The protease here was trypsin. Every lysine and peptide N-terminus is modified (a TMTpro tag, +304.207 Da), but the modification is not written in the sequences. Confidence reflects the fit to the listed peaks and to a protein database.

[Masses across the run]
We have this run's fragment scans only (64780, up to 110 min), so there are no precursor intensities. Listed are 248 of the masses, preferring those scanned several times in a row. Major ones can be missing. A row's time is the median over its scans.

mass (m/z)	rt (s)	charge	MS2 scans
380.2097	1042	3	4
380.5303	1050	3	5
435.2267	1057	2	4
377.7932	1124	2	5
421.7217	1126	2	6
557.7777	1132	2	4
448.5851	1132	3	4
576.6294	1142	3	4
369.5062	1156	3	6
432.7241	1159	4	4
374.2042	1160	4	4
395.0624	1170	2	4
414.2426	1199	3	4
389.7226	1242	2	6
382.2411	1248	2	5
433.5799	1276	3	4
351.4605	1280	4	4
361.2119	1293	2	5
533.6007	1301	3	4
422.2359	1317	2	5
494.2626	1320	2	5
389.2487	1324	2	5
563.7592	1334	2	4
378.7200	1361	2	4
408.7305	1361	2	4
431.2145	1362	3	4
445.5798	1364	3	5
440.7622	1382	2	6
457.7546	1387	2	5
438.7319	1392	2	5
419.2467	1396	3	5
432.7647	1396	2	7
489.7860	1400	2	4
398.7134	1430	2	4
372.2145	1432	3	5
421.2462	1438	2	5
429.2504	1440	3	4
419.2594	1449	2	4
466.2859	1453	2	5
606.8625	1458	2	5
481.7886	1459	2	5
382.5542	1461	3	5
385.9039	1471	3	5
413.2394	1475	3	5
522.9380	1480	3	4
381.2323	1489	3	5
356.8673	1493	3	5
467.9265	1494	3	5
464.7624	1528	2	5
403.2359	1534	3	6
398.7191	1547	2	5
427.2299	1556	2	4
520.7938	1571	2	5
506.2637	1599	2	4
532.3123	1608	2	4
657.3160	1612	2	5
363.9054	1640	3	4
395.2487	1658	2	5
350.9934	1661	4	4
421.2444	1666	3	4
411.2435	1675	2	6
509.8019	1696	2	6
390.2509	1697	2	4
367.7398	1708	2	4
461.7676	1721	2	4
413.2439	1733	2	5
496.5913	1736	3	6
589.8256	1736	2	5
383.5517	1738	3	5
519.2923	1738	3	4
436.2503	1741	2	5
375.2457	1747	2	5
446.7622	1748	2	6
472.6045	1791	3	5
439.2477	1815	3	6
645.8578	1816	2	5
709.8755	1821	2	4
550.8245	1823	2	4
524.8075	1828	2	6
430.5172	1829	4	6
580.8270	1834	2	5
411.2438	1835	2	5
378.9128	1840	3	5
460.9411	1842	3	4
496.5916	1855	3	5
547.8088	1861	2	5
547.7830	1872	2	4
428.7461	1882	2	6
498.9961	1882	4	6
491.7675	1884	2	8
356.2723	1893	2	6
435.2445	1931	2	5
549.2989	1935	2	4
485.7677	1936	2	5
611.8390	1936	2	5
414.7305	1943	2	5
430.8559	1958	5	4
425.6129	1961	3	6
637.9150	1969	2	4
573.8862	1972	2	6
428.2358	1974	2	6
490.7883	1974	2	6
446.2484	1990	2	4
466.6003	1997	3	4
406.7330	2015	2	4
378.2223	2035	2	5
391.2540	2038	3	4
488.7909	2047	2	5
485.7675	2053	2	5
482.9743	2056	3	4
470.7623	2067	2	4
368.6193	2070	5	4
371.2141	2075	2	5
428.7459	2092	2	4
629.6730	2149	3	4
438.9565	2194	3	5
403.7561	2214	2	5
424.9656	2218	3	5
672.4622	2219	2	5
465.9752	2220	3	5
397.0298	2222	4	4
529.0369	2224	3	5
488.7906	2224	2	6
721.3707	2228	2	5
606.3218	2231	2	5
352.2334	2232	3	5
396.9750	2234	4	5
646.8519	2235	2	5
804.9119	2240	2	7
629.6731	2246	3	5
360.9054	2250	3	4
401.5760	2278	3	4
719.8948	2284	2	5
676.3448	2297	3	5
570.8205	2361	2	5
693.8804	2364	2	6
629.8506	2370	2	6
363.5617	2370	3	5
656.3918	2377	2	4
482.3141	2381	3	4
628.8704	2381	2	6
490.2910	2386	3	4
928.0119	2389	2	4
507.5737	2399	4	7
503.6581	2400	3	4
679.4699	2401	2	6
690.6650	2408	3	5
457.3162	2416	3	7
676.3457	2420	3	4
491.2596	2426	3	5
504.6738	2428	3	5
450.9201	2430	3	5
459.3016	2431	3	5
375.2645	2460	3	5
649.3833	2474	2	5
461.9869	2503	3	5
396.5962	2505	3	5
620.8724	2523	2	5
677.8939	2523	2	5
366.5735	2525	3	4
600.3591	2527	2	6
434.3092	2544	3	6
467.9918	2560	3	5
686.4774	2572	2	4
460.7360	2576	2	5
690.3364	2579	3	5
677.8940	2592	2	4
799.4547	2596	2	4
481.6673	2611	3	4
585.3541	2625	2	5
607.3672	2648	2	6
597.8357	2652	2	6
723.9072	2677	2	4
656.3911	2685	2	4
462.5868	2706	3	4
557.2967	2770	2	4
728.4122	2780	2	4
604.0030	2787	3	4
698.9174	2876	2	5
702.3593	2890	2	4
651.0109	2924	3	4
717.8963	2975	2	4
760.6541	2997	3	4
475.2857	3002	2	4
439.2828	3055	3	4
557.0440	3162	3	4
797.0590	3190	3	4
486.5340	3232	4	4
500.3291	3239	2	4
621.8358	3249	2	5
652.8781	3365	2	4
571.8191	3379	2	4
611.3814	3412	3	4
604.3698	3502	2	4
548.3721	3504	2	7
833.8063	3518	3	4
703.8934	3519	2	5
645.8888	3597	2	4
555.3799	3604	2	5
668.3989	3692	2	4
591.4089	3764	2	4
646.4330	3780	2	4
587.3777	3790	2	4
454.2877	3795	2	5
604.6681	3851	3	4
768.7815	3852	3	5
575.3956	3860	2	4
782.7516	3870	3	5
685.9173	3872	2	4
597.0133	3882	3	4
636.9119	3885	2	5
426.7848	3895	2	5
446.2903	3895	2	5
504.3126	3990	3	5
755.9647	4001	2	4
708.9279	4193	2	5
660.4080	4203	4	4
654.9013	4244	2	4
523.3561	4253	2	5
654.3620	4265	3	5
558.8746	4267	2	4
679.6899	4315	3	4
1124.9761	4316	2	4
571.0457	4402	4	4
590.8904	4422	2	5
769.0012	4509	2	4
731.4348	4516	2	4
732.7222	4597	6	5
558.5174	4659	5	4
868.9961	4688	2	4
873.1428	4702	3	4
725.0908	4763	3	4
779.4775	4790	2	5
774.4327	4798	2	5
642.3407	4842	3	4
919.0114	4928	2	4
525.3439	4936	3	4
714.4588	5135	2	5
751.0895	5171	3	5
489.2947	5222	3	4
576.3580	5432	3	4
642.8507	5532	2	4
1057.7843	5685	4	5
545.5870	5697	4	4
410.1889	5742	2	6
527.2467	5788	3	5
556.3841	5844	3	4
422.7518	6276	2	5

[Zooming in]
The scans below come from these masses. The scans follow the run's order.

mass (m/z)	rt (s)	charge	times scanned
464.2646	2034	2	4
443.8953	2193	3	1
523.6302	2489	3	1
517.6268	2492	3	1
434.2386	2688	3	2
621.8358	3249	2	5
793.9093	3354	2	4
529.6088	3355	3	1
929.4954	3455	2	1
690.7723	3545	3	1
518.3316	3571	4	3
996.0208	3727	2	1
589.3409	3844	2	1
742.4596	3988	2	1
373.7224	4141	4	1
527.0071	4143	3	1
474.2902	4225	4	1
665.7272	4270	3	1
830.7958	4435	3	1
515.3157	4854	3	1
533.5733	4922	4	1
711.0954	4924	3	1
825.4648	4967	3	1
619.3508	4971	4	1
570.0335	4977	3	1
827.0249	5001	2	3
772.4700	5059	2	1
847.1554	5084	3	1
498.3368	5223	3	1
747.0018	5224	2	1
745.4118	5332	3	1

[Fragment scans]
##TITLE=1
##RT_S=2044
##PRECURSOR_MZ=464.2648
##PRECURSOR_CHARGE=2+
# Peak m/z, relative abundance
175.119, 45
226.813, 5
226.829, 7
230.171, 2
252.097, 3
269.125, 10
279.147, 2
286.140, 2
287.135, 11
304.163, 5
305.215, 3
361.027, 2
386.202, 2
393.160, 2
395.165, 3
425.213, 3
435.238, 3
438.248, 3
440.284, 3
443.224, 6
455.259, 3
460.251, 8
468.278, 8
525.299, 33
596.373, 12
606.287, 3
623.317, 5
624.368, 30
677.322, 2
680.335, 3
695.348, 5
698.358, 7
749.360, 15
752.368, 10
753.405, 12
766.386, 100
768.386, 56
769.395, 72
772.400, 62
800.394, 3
Rank 1: no confident match

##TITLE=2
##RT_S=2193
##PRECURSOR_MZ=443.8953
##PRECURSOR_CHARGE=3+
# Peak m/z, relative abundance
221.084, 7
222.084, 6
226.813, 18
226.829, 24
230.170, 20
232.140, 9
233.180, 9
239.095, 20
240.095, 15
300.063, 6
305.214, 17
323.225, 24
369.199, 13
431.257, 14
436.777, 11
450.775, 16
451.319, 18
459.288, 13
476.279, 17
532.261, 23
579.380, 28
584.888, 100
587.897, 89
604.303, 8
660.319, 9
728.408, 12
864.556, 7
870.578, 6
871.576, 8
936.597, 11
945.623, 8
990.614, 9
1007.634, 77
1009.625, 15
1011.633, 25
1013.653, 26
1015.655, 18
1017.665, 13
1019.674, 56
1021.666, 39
Rank 1: GNYSSDLNR
ID confidence: fairly confident
Assignments:
604.30 y(5)+
476.28 b(2)+
305.21 cleaved tag

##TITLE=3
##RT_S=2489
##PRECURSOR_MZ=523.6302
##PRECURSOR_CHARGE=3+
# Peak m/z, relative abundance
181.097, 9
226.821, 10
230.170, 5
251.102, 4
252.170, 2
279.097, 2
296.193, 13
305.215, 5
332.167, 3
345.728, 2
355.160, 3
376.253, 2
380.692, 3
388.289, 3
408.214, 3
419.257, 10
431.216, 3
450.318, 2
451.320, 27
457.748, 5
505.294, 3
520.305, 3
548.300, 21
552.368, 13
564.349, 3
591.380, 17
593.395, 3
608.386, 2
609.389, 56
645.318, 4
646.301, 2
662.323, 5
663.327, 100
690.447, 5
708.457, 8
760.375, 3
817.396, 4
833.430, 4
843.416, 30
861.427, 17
Rank 1: NEDPTVGTK
ID confidence: confident
Assignments:
451.32 y(1)+
552.37 y(2)+
609.39 y(3)+
708.46 y(4)+
419.26 b(1)+
548.30 b(2)+
663.33 b(3)+
760.38 b(4)+
861.43 b(5)+
591.38 y(3)-H2O+
296.19 y(3)-H2O++
690.45 y(4)-H2O+
345.73 y(4)-H2O++
645.32 b(3)-H2O+
646.30 b(3)-NH3+
843.42 b(5)-H2O+
520.31 a(2)+
833.43 a(5)+
305.22 cleaved tag

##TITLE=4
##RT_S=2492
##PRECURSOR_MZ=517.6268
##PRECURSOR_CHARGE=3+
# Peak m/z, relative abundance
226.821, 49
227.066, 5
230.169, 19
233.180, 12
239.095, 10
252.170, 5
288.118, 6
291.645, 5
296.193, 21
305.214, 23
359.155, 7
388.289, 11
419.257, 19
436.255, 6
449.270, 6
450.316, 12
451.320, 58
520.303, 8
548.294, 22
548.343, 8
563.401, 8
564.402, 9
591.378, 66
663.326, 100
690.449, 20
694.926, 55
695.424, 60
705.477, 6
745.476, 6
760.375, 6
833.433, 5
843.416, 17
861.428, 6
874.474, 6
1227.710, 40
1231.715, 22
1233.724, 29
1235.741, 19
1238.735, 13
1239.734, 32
Compared with scan 3, this peptide measures about 18.01 Da lighter. Recurring here: scan 3's b(1)+, b(2)+, b(3)+, b(4)+, b(5)+ and y(1)+. Shifted by that mass: that scan's y(3)+ to 591.38, y(4)+ to 690.45.
Rank 1: NEDPTVGT(-h2o)K
ID confidence: fairly confident
Assignments:
451.32 y(1)+
591.38 y(3)+
296.19 y(3)++
690.45 y(4)+
419.26 b(1)+
548.29 b(2)+
663.33 b(3)+
760.38 b(4)+
861.43 b(5)+
843.42 b(5)-H2O+
520.30 a(2)+
833.43 a(5)+
305.21 cleaved tag

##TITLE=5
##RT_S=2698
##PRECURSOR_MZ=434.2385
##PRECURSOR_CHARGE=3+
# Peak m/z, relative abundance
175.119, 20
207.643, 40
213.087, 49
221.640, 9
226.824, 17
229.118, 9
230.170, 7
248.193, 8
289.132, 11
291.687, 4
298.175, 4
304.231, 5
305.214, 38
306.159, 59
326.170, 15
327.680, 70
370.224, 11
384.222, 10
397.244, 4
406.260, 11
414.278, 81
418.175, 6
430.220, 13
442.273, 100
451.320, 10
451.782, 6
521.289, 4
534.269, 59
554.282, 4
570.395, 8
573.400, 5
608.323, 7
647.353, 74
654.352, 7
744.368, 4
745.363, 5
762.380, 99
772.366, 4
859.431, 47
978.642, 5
Rank 1: HPDIVEMR
ID confidence: confident
Assignments:
175.12 y(1)+
306.16 y(2)+
534.27 y(4)+
647.35 y(5)+
762.38 y(6)+
859.43 y(7)+
430.22 y(7)++
442.27 b(1)+
221.64 b(1)++
654.35 b(3)+
327.68 b(3)++
384.22 b(4)++
289.13 y(2)-NH3+
418.18 y(3)-NH3+
744.37 y(6)-H2O+
414.28 a(1)+
213.09 int. PD
229.12 int. DI
326.17 int. PDI
554.28 int. PDIVE
305.21 cleaved tag

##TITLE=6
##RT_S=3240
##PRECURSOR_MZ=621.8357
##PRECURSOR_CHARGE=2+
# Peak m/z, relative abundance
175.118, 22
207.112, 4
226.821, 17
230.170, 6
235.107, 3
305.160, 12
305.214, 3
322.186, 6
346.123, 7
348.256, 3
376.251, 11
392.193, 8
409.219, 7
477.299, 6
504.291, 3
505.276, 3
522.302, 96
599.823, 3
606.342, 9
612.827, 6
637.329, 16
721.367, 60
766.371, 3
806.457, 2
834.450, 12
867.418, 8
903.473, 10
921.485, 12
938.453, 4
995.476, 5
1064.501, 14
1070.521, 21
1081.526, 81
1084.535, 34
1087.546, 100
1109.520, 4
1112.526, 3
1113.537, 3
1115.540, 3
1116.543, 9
Rank 1: ATEDLSFR
ID confidence: confident
Assignments:
175.12 y(1)+
322.19 y(2)+
409.22 y(3)+
522.30 y(4)+
637.33 y(5)+
766.37 y(6)+
867.42 y(7)+
376.25 b(1)+
477.30 b(2)+
606.34 b(3)+
721.37 b(4)+
834.45 b(5)+
921.49 b(6)+
305.16 y(2)-NH3+
392.19 y(3)-NH3+
504.29 y(4)-H2O+
505.28 y(4)-NH3+
903.47 b(6)-H2O+
348.26 a(1)+
806.46 a(5)+
612.83 parent-H2O++
207.11 int. SF-CO
235.11 int. SF
346.12 int. TED
305.21 cleaved tag

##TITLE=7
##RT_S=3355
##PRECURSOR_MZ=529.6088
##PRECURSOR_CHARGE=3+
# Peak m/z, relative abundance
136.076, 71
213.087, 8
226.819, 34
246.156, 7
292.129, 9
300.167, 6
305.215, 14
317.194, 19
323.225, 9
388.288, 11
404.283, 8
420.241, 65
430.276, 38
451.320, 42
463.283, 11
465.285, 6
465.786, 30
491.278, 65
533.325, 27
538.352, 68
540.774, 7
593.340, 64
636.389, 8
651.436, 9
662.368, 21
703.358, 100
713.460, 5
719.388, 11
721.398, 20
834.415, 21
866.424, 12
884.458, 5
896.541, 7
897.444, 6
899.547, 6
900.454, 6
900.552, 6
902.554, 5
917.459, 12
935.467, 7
Rank 1: DAPDYQYLAAR
ID confidence: confident
Assignments:
246.16 y(2)+
317.19 y(3)+
430.28 y(4)+
593.34 y(5)+
721.40 y(6)+
884.46 y(7)+
420.24 b(1)+
491.28 b(2)+
703.36 b(4)+
866.42 b(5)+
300.17 y(3)-NH3+
463.28 a(2)+
213.09 int. PD
292.13 int. YQ
136.08 immonium Y
305.22 cleaved tag

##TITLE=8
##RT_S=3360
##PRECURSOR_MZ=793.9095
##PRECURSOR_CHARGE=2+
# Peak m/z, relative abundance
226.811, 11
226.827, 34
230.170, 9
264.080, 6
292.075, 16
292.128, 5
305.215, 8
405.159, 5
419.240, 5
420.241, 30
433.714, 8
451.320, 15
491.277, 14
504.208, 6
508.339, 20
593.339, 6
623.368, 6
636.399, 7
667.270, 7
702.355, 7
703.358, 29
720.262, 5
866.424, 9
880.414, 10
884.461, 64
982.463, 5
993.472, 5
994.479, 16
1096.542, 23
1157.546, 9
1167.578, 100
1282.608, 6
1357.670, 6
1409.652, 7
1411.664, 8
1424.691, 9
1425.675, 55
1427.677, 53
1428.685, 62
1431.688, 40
The same neutral mass as scan 7, in a different charge state and at about the same time. The peaks in common include that scan's b(1)+, b(2)+, b(4)+, b(5)+, y(5)+ and y(7)+.
Rank 1: DAPDYQYLAAR
ID confidence: confident
Assignments:
593.34 y(5)+
884.46 y(7)+
1096.54 y(9)+
1167.58 y(10)+
420.24 b(1)+
491.28 b(2)+
703.36 b(4)+
866.42 b(5)+
994.48 b(6)+
1157.55 b(7)+
982.46 y(8)-NH3+
292.13 int. YQ
504.21 int. PDYQ
667.27 int. PDYQY
305.22 cleaved tag

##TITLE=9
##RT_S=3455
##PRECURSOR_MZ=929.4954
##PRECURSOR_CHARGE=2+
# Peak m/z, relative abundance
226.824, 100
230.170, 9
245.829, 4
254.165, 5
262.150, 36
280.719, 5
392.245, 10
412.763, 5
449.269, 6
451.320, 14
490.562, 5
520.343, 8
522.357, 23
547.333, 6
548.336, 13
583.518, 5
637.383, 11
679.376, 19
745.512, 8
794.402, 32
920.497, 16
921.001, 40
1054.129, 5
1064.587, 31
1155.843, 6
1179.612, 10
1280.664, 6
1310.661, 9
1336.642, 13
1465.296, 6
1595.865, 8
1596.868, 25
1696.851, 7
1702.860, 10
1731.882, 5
Rank 1: SGVMDGAALDDAK
ID confidence: confident
Assignments:
451.32 y(1)+
522.36 y(2)+
637.38 y(3)+
1064.59 y(8)+
1179.61 y(9)+
1310.66 y(10)+
392.25 b(1)+
449.27 b(2)+
548.34 b(3)+
679.38 b(4)+
794.40 b(5)+
1336.64 b(11)+
520.34 a(3)+
920.50 parent-H2O++

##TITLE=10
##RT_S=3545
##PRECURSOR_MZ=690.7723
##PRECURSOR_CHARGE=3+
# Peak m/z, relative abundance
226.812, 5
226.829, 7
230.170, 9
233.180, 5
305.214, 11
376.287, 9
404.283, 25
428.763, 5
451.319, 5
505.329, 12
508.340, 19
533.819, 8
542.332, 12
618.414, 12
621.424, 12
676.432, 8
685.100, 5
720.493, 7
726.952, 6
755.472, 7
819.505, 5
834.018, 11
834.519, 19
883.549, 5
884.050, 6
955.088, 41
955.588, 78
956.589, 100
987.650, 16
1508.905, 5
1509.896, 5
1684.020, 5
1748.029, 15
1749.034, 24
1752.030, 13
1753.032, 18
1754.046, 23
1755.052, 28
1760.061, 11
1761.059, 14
Rank 1: VTIHTARPGIVIGK
ID confidence: confident
Assignments:
451.32 y(1)+
508.34 y(2)+
621.42 y(3)+
720.49 y(4)+
987.65 y(7)+
726.95 y(11)++
834.02 y(13)++
404.28 b(1)+
505.33 b(2)+
618.41 b(3)+
755.47 b(4)+
428.76 b(5)++
542.33 b(7)++
533.82 b(7)-NH3++
376.29 a(1)+
685.10 parent-NH3+++
305.21 cleaved tag
834.52 y(13)++ isotope

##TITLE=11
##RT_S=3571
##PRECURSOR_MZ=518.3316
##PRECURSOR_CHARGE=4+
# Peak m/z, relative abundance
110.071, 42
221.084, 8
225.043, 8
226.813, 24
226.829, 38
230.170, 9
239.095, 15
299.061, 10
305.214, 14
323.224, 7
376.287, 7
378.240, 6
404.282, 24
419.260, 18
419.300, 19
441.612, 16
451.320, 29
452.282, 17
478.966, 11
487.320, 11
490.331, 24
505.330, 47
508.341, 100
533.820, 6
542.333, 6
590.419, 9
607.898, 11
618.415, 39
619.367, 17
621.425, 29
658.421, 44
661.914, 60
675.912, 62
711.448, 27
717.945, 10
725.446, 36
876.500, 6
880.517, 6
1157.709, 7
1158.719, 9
Same neutral mass as scan 10, at another charge and at about the same time. Recurring here: that scan's b(1)+, b(2)+, b(3)+, b(7)++, y(1)+, y(2)+ and y(3)+.
Rank 1: VTIHTARPGIVIGK
ID confidence: confident
Assignments:
451.32 y(1)+
508.34 y(2)+
621.43 y(3)+
607.90 y(9)++
658.42 y(10)++
404.28 b(1)+
505.33 b(2)+
618.42 b(3)+
378.24 b(4)++
542.33 b(7)++
619.37 b(9)++
675.91 b(10)++
725.45 b(11)++
490.33 y(2)-H2O+
717.95 y(11)-H2O++
487.32 b(2)-H2O+
533.82 b(7)-NH3++
376.29 a(1)+
590.42 a(3)+
110.07 immonium H
305.21 cleaved tag

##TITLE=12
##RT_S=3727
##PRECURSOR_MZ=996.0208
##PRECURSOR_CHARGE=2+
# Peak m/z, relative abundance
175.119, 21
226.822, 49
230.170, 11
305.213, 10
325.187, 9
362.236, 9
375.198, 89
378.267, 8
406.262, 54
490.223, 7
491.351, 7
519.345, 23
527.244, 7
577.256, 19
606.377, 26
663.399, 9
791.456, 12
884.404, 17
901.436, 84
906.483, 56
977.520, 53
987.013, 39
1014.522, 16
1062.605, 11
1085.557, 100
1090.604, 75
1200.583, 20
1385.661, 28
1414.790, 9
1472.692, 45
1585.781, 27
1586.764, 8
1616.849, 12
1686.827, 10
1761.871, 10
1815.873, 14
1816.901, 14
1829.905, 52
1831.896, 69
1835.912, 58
Rank 1: TISGQDALPNISDAER
ID confidence: confident
Assignments:
175.12 y(1)+
375.20 y(3)+
490.22 y(4)+
577.26 y(5)+
901.44 y(8)+
1014.52 y(9)+
1085.56 y(10)+
1200.58 y(11)+
1385.66 y(13)+
1472.69 y(14)+
1585.78 y(15)+
406.26 b(1)+
519.35 b(2)+
606.38 b(3)+
663.40 b(4)+
791.46 b(5)+
906.48 b(6)+
977.52 b(7)+
1090.60 b(8)+
1414.79 b(11)+
1616.85 b(13)+
884.40 y(8)-NH3+
378.27 a(1)+
491.35 a(2)+
1062.61 a(8)+
987.01 parent-H2O++
325.19 int. LPN
527.24 int. PNISD
305.21 cleaved tag

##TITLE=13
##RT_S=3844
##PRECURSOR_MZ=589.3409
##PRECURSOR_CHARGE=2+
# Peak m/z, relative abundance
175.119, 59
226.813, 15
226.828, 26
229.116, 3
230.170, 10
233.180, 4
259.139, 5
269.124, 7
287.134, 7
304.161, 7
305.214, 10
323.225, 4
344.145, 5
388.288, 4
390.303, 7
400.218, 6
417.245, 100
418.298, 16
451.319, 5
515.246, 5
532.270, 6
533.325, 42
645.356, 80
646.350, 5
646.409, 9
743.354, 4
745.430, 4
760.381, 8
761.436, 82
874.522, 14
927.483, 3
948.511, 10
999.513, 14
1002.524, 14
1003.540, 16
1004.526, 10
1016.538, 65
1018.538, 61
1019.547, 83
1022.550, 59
Rank 1: IDIDIER
ID confidence: confident
Assignments:
175.12 y(1)+
304.16 y(2)+
417.25 y(3)+
532.27 y(4)+
645.36 y(5)+
760.38 y(6)+
418.30 b(1)+
533.33 b(2)+
646.41 b(3)+
761.44 b(4)+
874.52 b(5)+
287.13 y(2)-NH3+
400.22 y(3)-NH3+
515.25 y(4)-NH3+
743.35 y(6)-NH3+
390.30 a(1)+
229.12 int. DI
344.15 int. DID
305.21 cleaved tag

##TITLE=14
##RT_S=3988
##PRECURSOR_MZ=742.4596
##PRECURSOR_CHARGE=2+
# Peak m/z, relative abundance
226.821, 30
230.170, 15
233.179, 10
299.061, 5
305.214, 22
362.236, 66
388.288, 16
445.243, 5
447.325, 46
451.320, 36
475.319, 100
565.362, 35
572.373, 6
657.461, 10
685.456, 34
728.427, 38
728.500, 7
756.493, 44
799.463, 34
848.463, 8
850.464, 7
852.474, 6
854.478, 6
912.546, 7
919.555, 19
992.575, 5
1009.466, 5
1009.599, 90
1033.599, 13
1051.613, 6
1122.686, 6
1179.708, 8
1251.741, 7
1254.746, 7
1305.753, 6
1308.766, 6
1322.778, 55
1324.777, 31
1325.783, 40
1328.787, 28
Rank 1: GLPLAYNK
ID confidence: confident
Assignments:
451.32 y(1)+
565.36 y(2)+
728.43 y(3)+
799.46 y(4)+
912.55 y(5)+
1009.60 y(6)+
1122.69 y(7)+
362.24 b(1)+
475.32 b(2)+
572.37 b(3)+
685.46 b(4)+
756.49 b(5)+
919.56 b(6)+
1033.60 b(7)+
992.58 y(6)-NH3+
447.33 a(2)+
657.46 a(4)+
728.50 a(5)+
445.24 int. PLAY
305.21 cleaved tag

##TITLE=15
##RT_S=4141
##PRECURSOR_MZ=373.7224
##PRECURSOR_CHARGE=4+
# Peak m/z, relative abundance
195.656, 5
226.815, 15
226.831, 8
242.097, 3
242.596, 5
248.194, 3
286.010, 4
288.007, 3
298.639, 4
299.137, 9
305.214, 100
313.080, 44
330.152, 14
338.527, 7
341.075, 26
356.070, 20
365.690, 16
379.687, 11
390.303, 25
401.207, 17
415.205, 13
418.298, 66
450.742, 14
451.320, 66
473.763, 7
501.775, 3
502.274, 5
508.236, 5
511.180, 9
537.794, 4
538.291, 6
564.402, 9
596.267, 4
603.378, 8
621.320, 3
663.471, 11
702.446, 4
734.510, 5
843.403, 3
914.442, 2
Rank 1: unassigned

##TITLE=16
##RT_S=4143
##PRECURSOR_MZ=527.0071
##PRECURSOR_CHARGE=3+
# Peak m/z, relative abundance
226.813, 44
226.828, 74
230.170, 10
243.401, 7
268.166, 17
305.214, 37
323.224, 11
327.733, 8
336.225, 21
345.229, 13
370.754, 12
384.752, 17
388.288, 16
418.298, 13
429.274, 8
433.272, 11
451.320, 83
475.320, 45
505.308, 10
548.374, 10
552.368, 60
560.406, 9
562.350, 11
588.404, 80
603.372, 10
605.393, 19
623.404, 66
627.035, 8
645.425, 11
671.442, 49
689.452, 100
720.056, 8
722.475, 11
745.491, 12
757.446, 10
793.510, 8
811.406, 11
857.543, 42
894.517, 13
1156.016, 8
Rank 1: GLLTPAVATK
ID confidence: confident
Assignments:
451.32 y(1)+
552.37 y(2)+
623.40 y(3)+
722.48 y(4)+
793.51 y(5)+
475.32 b(2)+
588.40 b(3)+
689.45 b(4)+
857.54 b(6)+
605.39 y(3)-H2O+
671.44 b(4)-H2O+
560.41 a(3)+
268.17 int. PAV
305.21 cleaved tag

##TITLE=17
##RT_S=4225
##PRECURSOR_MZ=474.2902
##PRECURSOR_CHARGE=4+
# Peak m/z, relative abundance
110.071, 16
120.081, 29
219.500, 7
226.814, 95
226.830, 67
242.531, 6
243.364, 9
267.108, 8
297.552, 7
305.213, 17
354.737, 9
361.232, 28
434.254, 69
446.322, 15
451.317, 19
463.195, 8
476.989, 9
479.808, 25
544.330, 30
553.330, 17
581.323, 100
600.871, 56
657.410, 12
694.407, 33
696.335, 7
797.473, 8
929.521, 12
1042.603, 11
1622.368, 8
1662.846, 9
Rank 1: EFILEHLTKR
ID confidence: confident
Assignments:
354.74 y(3)++
479.81 y(5)++
544.33 y(6)++
600.87 y(7)++
657.41 y(8)++
434.25 b(1)+
581.32 b(2)+
694.41 b(3)+
553.33 a(2)+
267.11 int. EH
110.07 immonium H
120.08 immonium F
305.21 cleaved tag

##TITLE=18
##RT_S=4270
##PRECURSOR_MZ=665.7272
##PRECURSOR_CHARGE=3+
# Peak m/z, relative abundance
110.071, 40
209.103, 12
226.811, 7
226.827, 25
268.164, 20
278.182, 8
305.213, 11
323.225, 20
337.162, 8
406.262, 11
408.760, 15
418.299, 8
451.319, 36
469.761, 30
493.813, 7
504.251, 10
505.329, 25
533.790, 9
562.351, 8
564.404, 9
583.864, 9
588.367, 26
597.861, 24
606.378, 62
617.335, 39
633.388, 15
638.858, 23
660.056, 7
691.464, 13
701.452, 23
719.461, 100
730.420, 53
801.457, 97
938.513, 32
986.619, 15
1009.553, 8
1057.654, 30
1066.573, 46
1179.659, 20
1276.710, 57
Rank 1: TVTLPLGAHAILNNTR
ID confidence: confident
Assignments:
504.25 y(4)+
617.34 y(5)+
730.42 y(6)+
801.46 y(7)+
938.51 y(8)+
469.76 y(8)++
1009.55 y(9)+
1066.57 y(10)+
533.79 y(10)++
1179.66 y(11)+
1276.71 y(12)+
638.86 y(12)++
406.26 b(1)+
505.33 b(2)+
606.38 b(3)+
719.46 b(4)+
986.62 b(7)+
1057.65 b(8)+
597.86 b(9)++
588.37 b(3)-H2O+
701.45 b(4)-H2O+
691.46 a(4)+
660.06 parent-NH3+++
209.10 int. AH
268.16 int. PLG
337.16 int. GAHA
110.07 immonium H
305.21 cleaved tag

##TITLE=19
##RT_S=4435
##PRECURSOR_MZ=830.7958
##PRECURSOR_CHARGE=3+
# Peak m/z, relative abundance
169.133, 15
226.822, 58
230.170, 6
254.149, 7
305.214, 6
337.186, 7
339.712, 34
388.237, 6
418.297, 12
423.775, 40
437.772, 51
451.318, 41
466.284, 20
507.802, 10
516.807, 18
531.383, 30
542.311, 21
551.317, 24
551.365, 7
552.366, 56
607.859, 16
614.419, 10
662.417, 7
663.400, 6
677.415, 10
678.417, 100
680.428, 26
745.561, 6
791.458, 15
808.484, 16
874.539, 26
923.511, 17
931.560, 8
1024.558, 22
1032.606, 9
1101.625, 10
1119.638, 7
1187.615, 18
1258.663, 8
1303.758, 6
Rank 1: LIM(ox)PVGTSLAYTDQQTK
ID confidence: confident
Assignments:
451.32 y(1)+
552.37 y(2)+
680.43 y(3)+
808.48 y(4)+
923.51 y(5)+
1024.56 y(6)+
1187.62 y(7)+
1258.66 y(8)+
418.30 b(1)+
531.38 b(2)+
678.42 b(3)+
874.54 b(5)+
931.56 b(6)+
1032.61 b(7)+
1119.64 b(8)+
1303.76 b(10)+
662.42 y(3)-H2O+
663.40 y(3)-NH3+
791.46 y(4)-NH3+
614.42 b(3)-CH4SO+
1101.63 b(8)-H2O+
254.15 int. PVG
305.21 cleaved tag

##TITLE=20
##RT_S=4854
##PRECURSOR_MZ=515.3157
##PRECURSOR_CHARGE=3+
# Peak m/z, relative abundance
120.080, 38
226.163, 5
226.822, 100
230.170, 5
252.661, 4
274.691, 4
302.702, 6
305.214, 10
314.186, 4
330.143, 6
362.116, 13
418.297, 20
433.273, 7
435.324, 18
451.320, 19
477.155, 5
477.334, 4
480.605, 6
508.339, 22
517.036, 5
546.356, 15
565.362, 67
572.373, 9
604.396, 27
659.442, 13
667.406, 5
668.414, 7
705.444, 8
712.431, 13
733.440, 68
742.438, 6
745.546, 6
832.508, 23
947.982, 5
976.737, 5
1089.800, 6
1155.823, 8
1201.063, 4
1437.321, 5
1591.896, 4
Rank 1: TVVDLFNK
ID confidence: fairly confident
Assignments:
451.32 y(1)+
226.16 y(1)++
565.36 y(2)+
712.43 y(3)+
314.19 y(5)+++
604.40 b(3)+
832.51 b(5)+
477.33 a(2)+
120.08 immonium F
305.21 cleaved tag

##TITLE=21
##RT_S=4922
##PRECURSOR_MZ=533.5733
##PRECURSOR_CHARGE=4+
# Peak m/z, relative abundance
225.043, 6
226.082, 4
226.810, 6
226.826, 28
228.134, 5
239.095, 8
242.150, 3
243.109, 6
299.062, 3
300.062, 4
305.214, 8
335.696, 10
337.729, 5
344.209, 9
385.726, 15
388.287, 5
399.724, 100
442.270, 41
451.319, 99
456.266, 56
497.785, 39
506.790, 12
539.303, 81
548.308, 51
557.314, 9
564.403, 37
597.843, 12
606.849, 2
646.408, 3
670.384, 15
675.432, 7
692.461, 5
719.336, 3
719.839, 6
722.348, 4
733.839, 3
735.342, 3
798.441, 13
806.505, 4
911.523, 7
Rank 1: HIDQITTVLNQLK
ID confidence: confident
Assignments:
451.32 y(1)+
564.40 y(2)+
692.46 y(3)+
806.51 y(4)+
442.27 b(1)+
670.38 b(3)+
335.70 b(3)++
798.44 b(4)+
399.72 b(4)++
911.52 b(5)+
456.27 b(5)++
506.79 b(6)++
557.31 b(7)++
606.85 b(8)++
675.43 y(3)-NH3+
497.79 b(6)-H2O++
548.31 b(7)-H2O++
597.84 b(8)-H2O++
228.13 int. LN
242.15 int. QI
243.11 int. NQ
305.21 cleaved tag

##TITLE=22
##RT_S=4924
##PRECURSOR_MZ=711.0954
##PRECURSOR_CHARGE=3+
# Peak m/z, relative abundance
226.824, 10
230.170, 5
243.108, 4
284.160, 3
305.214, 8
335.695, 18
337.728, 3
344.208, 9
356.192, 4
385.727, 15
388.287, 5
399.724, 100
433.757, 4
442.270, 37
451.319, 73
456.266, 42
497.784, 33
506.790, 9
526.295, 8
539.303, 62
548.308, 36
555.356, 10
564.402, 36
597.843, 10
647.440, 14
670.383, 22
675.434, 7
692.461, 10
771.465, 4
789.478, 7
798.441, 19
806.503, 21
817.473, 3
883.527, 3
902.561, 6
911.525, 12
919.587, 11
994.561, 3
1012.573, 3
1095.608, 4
Same neutral mass as scan 21, at another charge and at about the same time. Recurring here: scan 21's b(4)++, b(5)+, b(5)++, b(6)++, y(1)+, y(2)+, y(3)+ and y(4)+.
Rank 1: HIDQITTVLNQLK
ID confidence: confident
Assignments:
451.32 y(1)+
564.40 y(2)+
692.46 y(3)+
806.50 y(4)+
919.59 y(5)+
442.27 b(1)+
555.36 b(2)+
670.38 b(3)+
335.70 b(3)++
798.44 b(4)+
399.72 b(4)++
911.53 b(5)+
456.27 b(5)++
1012.57 b(6)+
506.79 b(6)++
675.43 y(3)-NH3+
789.48 y(4)-NH3+
902.56 y(5)-NH3+
994.56 b(6)-H2O+
497.78 b(6)-H2O++
1095.61 b(7)-H2O+
548.31 b(7)-H2O++
597.84 b(8)-H2O++
883.53 a(5)+
243.11 int. NQ
356.19 int. LNQ
305.21 cleaved tag

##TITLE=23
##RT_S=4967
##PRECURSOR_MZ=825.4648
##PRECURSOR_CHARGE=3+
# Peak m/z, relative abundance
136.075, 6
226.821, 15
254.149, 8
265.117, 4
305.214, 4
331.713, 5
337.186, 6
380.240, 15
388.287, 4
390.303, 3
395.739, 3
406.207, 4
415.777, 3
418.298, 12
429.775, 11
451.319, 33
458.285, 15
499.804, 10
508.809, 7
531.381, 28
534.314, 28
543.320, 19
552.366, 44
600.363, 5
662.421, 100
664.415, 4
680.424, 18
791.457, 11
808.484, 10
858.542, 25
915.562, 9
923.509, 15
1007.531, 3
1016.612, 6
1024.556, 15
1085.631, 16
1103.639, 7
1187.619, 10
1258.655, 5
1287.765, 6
Against scan 19, this peptide measures about 15.99 Da lighter. Shared peaks include scan 19's y(1)+, y(2)+, y(3)+, y(4)+, y(5)+, y(6)+, y(7)+ and y(8)+. Shifted by that mass: that scan's b(3)+ to 662.42, b(5)+ to 858.54, b(6)+ to 915.56, b(7)+ to 1016.61, b(8)+ to 1103.64.
Rank 1: LIMPVGTSLAYTDQQTK
ID confidence: confident
Assignments:
451.32 y(1)+
552.37 y(2)+
680.42 y(3)+
808.48 y(4)+
923.51 y(5)+
1024.56 y(6)+
1187.62 y(7)+
1258.66 y(8)+
418.30 b(1)+
531.38 b(2)+
662.42 b(3)+
858.54 b(5)+
915.56 b(6)+
1016.61 b(7)+
1103.64 b(8)+
1287.77 b(10)+
331.71 y(3)-H2O++
791.46 y(4)-NH3+
395.74 y(4)-H2O++
1007.53 y(6)-NH3+
1085.63 b(8)-H2O+
390.30 a(1)+
254.15 int. PVG
265.12 int. YT
136.08 immonium Y
305.21 cleaved tag

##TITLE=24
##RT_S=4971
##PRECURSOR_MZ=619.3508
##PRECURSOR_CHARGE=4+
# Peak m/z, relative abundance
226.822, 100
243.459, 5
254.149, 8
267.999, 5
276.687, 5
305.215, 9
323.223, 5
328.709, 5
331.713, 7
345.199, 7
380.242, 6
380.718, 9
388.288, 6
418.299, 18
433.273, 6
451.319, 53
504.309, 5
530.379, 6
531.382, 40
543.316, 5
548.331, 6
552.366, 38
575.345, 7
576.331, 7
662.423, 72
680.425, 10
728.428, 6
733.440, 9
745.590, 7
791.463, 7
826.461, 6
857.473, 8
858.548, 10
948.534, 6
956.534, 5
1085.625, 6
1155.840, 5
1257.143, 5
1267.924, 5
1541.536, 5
The same neutral mass as scan 23, in a different charge state and at about the same time. Shared peaks include that scan's b(1)+, b(2)+, b(3)+, b(5)+, y(1)+, y(2)+ and y(3)+.
Rank 1: LIMPVGTSLAYTDQQTK
ID confidence: fairly confident
Assignments:
451.32 y(1)+
552.37 y(2)+
276.69 y(2)++
680.43 y(3)+
418.30 b(1)+
531.38 b(2)+
662.42 b(3)+
858.55 b(5)+
331.71 y(3)-H2O++
791.46 y(4)-NH3+
1085.63 b(8)-H2O+
254.15 int. PVG
305.22 cleaved tag

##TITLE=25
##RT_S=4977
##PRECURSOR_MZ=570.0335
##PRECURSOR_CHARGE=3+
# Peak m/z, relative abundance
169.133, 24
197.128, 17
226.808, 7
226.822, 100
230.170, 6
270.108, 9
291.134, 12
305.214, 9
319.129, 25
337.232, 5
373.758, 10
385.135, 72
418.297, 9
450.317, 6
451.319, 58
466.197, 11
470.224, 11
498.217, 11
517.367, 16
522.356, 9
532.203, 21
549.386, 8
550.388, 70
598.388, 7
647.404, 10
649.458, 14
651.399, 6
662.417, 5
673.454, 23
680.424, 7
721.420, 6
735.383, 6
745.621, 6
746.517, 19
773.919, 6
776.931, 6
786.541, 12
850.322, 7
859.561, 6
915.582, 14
Rank 1: LVVGLEIGTAK
ID confidence: confident
Assignments:
451.32 y(1)+
522.36 y(2)+
680.42 y(4)+
418.30 b(1)+
517.37 b(2)+
673.45 b(4)+
786.54 b(5)+
915.58 b(6)+
662.42 y(4)-H2O+
305.21 cleaved tag

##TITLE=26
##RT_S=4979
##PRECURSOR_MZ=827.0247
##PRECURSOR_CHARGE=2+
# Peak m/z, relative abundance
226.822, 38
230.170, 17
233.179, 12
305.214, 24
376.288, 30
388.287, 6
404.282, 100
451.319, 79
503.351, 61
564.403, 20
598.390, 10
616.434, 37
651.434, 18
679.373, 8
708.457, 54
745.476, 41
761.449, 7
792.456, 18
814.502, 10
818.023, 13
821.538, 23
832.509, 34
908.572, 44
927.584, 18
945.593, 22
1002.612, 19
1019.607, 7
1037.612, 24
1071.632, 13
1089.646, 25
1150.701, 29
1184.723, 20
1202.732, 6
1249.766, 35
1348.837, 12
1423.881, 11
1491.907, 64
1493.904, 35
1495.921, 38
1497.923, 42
Rank 1: VVLESLGSIK
ID confidence: confident
Assignments:
451.32 y(1)+
564.40 y(2)+
651.43 y(3)+
708.46 y(4)+
821.54 y(5)+
908.57 y(6)+
1037.61 y(7)+
1150.70 y(8)+
1249.77 y(9)+
404.28 b(1)+
503.35 b(2)+
616.43 b(3)+
745.48 b(4)+
832.51 b(5)+
945.59 b(6)+
1002.61 b(7)+
1089.65 b(8)+
1202.73 b(9)+
1019.61 y(7)-H2O+
814.50 b(5)-H2O+
927.58 b(6)-H2O+
1071.63 b(8)-H2O+
1184.72 b(9)-H2O+
376.29 a(1)+
818.02 parent-H2O++
305.21 cleaved tag

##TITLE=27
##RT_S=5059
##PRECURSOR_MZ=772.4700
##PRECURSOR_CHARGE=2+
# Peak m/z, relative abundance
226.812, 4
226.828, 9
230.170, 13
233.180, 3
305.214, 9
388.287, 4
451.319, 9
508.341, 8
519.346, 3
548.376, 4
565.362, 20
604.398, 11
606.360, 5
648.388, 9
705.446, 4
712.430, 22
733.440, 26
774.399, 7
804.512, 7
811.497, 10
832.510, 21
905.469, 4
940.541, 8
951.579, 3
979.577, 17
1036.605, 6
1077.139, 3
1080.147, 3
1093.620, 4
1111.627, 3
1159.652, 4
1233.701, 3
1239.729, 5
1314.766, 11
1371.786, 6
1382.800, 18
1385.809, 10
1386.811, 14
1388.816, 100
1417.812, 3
The same neutral mass as scan 20, in a different charge state, but 3 min later. Recurring here: scan 20's b(3)+, b(5)+, y(1)+, y(2)+ and y(3)+.
Rank 1: TVVDLFNK
ID confidence: fairly confident
Assignments:
451.32 y(1)+
565.36 y(2)+
712.43 y(3)+
940.54 y(5)+
604.40 b(3)+
832.51 b(5)+
979.58 b(6)+
1093.62 b(7)+
804.51 a(5)+
951.58 a(6)+
305.21 cleaved tag

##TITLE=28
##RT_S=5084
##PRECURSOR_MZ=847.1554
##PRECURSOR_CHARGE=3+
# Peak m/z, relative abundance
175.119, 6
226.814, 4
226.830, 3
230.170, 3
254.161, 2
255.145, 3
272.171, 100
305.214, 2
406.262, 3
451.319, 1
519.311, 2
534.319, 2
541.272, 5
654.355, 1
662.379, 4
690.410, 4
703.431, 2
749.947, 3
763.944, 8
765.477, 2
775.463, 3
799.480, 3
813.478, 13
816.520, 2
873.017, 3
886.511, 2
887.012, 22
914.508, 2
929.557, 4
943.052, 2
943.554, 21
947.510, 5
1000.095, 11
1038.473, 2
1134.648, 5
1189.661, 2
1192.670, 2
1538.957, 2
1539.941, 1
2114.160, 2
Rank 1: TQGALGDKFVFIIPGDPR
ID confidence: confident
Assignments:
175.12 y(1)+
272.17 y(2)+
541.27 y(5)+
654.36 y(6)+
914.51 y(8)+
406.26 b(1)+
534.32 b(2)+
662.38 b(4)+
775.46 b(5)+
947.51 b(7)+
690.41 b(8)++
763.94 b(9)++
813.48 b(10)++
887.01 b(11)++
943.55 b(12)++
1000.10 b(13)++
1134.65 b(16)++
254.16 y(2)-H2O+
255.15 y(2)-NH3+
305.21 cleaved tag

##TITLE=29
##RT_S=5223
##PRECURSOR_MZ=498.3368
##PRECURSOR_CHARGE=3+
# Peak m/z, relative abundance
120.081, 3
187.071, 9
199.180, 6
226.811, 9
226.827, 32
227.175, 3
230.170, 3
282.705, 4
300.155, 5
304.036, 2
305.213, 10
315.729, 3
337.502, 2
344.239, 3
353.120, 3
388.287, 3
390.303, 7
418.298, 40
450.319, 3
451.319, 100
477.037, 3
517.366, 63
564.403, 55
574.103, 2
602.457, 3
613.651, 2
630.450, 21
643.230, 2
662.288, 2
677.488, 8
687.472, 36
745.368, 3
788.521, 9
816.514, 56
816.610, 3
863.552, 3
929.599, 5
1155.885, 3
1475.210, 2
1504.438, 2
Rank 1: IVIGELLK
ID confidence: confident
Assignments:
451.32 y(1)+
564.40 y(2)+
282.71 y(2)++
677.49 y(3)+
863.55 y(5)+
418.30 b(1)+
517.37 b(2)+
630.45 b(3)+
687.47 b(4)+
816.51 b(5)+
929.60 b(6)+
788.52 y(4)-H2O+
390.30 a(1)+
602.46 a(3)+
187.07 int. GE
199.18 int. LL-CO
227.18 int. LL
300.16 int. IGE
305.21 cleaved tag

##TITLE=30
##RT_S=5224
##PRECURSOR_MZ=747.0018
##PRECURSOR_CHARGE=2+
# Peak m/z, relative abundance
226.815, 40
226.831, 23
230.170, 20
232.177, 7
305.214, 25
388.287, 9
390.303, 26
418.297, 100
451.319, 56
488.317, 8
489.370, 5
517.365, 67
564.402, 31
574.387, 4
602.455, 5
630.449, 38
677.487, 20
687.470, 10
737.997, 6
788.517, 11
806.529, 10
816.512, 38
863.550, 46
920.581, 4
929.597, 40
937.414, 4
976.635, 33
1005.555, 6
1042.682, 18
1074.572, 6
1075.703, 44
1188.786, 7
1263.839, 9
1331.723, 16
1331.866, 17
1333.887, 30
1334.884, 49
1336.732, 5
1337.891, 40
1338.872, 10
The same neutral mass as scan 29, in a different charge state and at about the same time. Recurring here: scan 29's b(3)+, b(4)+, b(5)+, b(6)+, y(1)+, y(2)+, y(3)+ and y(5)+.
Rank 1: IVIGELLK
ID confidence: confident
Assignments:
451.32 y(1)+
564.40 y(2)+
677.49 y(3)+
806.53 y(4)+
863.55 y(5)+
976.64 y(6)+
1075.70 y(7)+
418.30 b(1)+
517.37 b(2)+
630.45 b(3)+
687.47 b(4)+
816.51 b(5)+
929.60 b(6)+
1042.68 b(7)+
788.52 y(4)-H2O+
390.30 a(1)+
489.37 a(2)+
602.46 a(3)+
738.00 parent-H2O++
305.21 cleaved tag

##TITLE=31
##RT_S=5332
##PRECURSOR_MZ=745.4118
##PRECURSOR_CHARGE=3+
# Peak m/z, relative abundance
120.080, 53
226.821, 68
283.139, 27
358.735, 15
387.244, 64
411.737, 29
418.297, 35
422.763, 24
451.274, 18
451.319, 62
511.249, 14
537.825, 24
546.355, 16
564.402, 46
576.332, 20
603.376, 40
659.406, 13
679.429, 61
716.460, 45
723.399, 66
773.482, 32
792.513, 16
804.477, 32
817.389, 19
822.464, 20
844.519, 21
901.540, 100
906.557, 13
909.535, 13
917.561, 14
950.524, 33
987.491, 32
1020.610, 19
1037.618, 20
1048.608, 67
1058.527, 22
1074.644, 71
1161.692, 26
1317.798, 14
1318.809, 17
Rank 1: EAAFVQIIAGINQASQNR
ID confidence: fairly confident
Assignments:
817.39 y(7)+
987.49 y(9)+
1058.53 y(10)+
576.33 b(3)+
723.40 b(4)+
822.46 b(5)+
950.52 b(6)+
120.08 immonium F
Probably co-isolated: IQGIGAGFIPANLDLK [z=3] - y(1)+ 451.32, b(2)+ 546.36, y(2)+ 564.40, b(3)+ 603.38, y(3)+ 679.43, b(4)+ 716.46, b(5)+ 773.48, y(4)+ 792.51, b(6)+ 844.52, b(7)+ 901.54, y(5)+ 906.56, b(8)+ 1048.61, y(7)+ 1074.64, b(9)+ 1161.69

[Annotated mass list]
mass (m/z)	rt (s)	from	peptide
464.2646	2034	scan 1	unlabelled
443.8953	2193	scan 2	GNYSSDLNR
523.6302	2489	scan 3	NEDPTVGTK
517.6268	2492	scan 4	NEDPTVGT(-h2o)K
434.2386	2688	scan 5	HPDIVEMR
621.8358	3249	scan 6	ATEDLSFR
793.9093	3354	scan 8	DAPDYQYLAAR
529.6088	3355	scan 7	DAPDYQYLAAR
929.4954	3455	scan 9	SGVMDGAALDDAK
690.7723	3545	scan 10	VTIHTARPGIVIGK
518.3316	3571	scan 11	VTIHTARPGIVIGK
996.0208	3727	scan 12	TISGQDALPNISDAER
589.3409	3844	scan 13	IDIDIER
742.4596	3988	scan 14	GLPLAYNK
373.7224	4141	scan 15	unlabelled
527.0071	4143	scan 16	GLLTPAVATK
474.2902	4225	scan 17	EFILEHLTKR
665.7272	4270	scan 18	TVTLPLGAHAILNNTR
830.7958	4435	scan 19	LIM(ox)PVGTSLAYTDQQTK
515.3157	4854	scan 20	TVVDLFNK
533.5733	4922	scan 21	HIDQITTVLNQLK
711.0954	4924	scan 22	HIDQITTVLNQLK
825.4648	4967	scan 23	LIMPVGTSLAYTDQQTK
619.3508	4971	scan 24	LIMPVGTSLAYTDQQTK
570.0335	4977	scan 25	LVVGLEIGTAK
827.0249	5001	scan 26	VVLESLGSIK
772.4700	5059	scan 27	TVVDLFNK
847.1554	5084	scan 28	TQGALGDKFVFIIPGDPR
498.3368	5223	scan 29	IVIGELLK
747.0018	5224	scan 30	IVIGELLK
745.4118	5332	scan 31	EAAFVQIIAGINQASQNR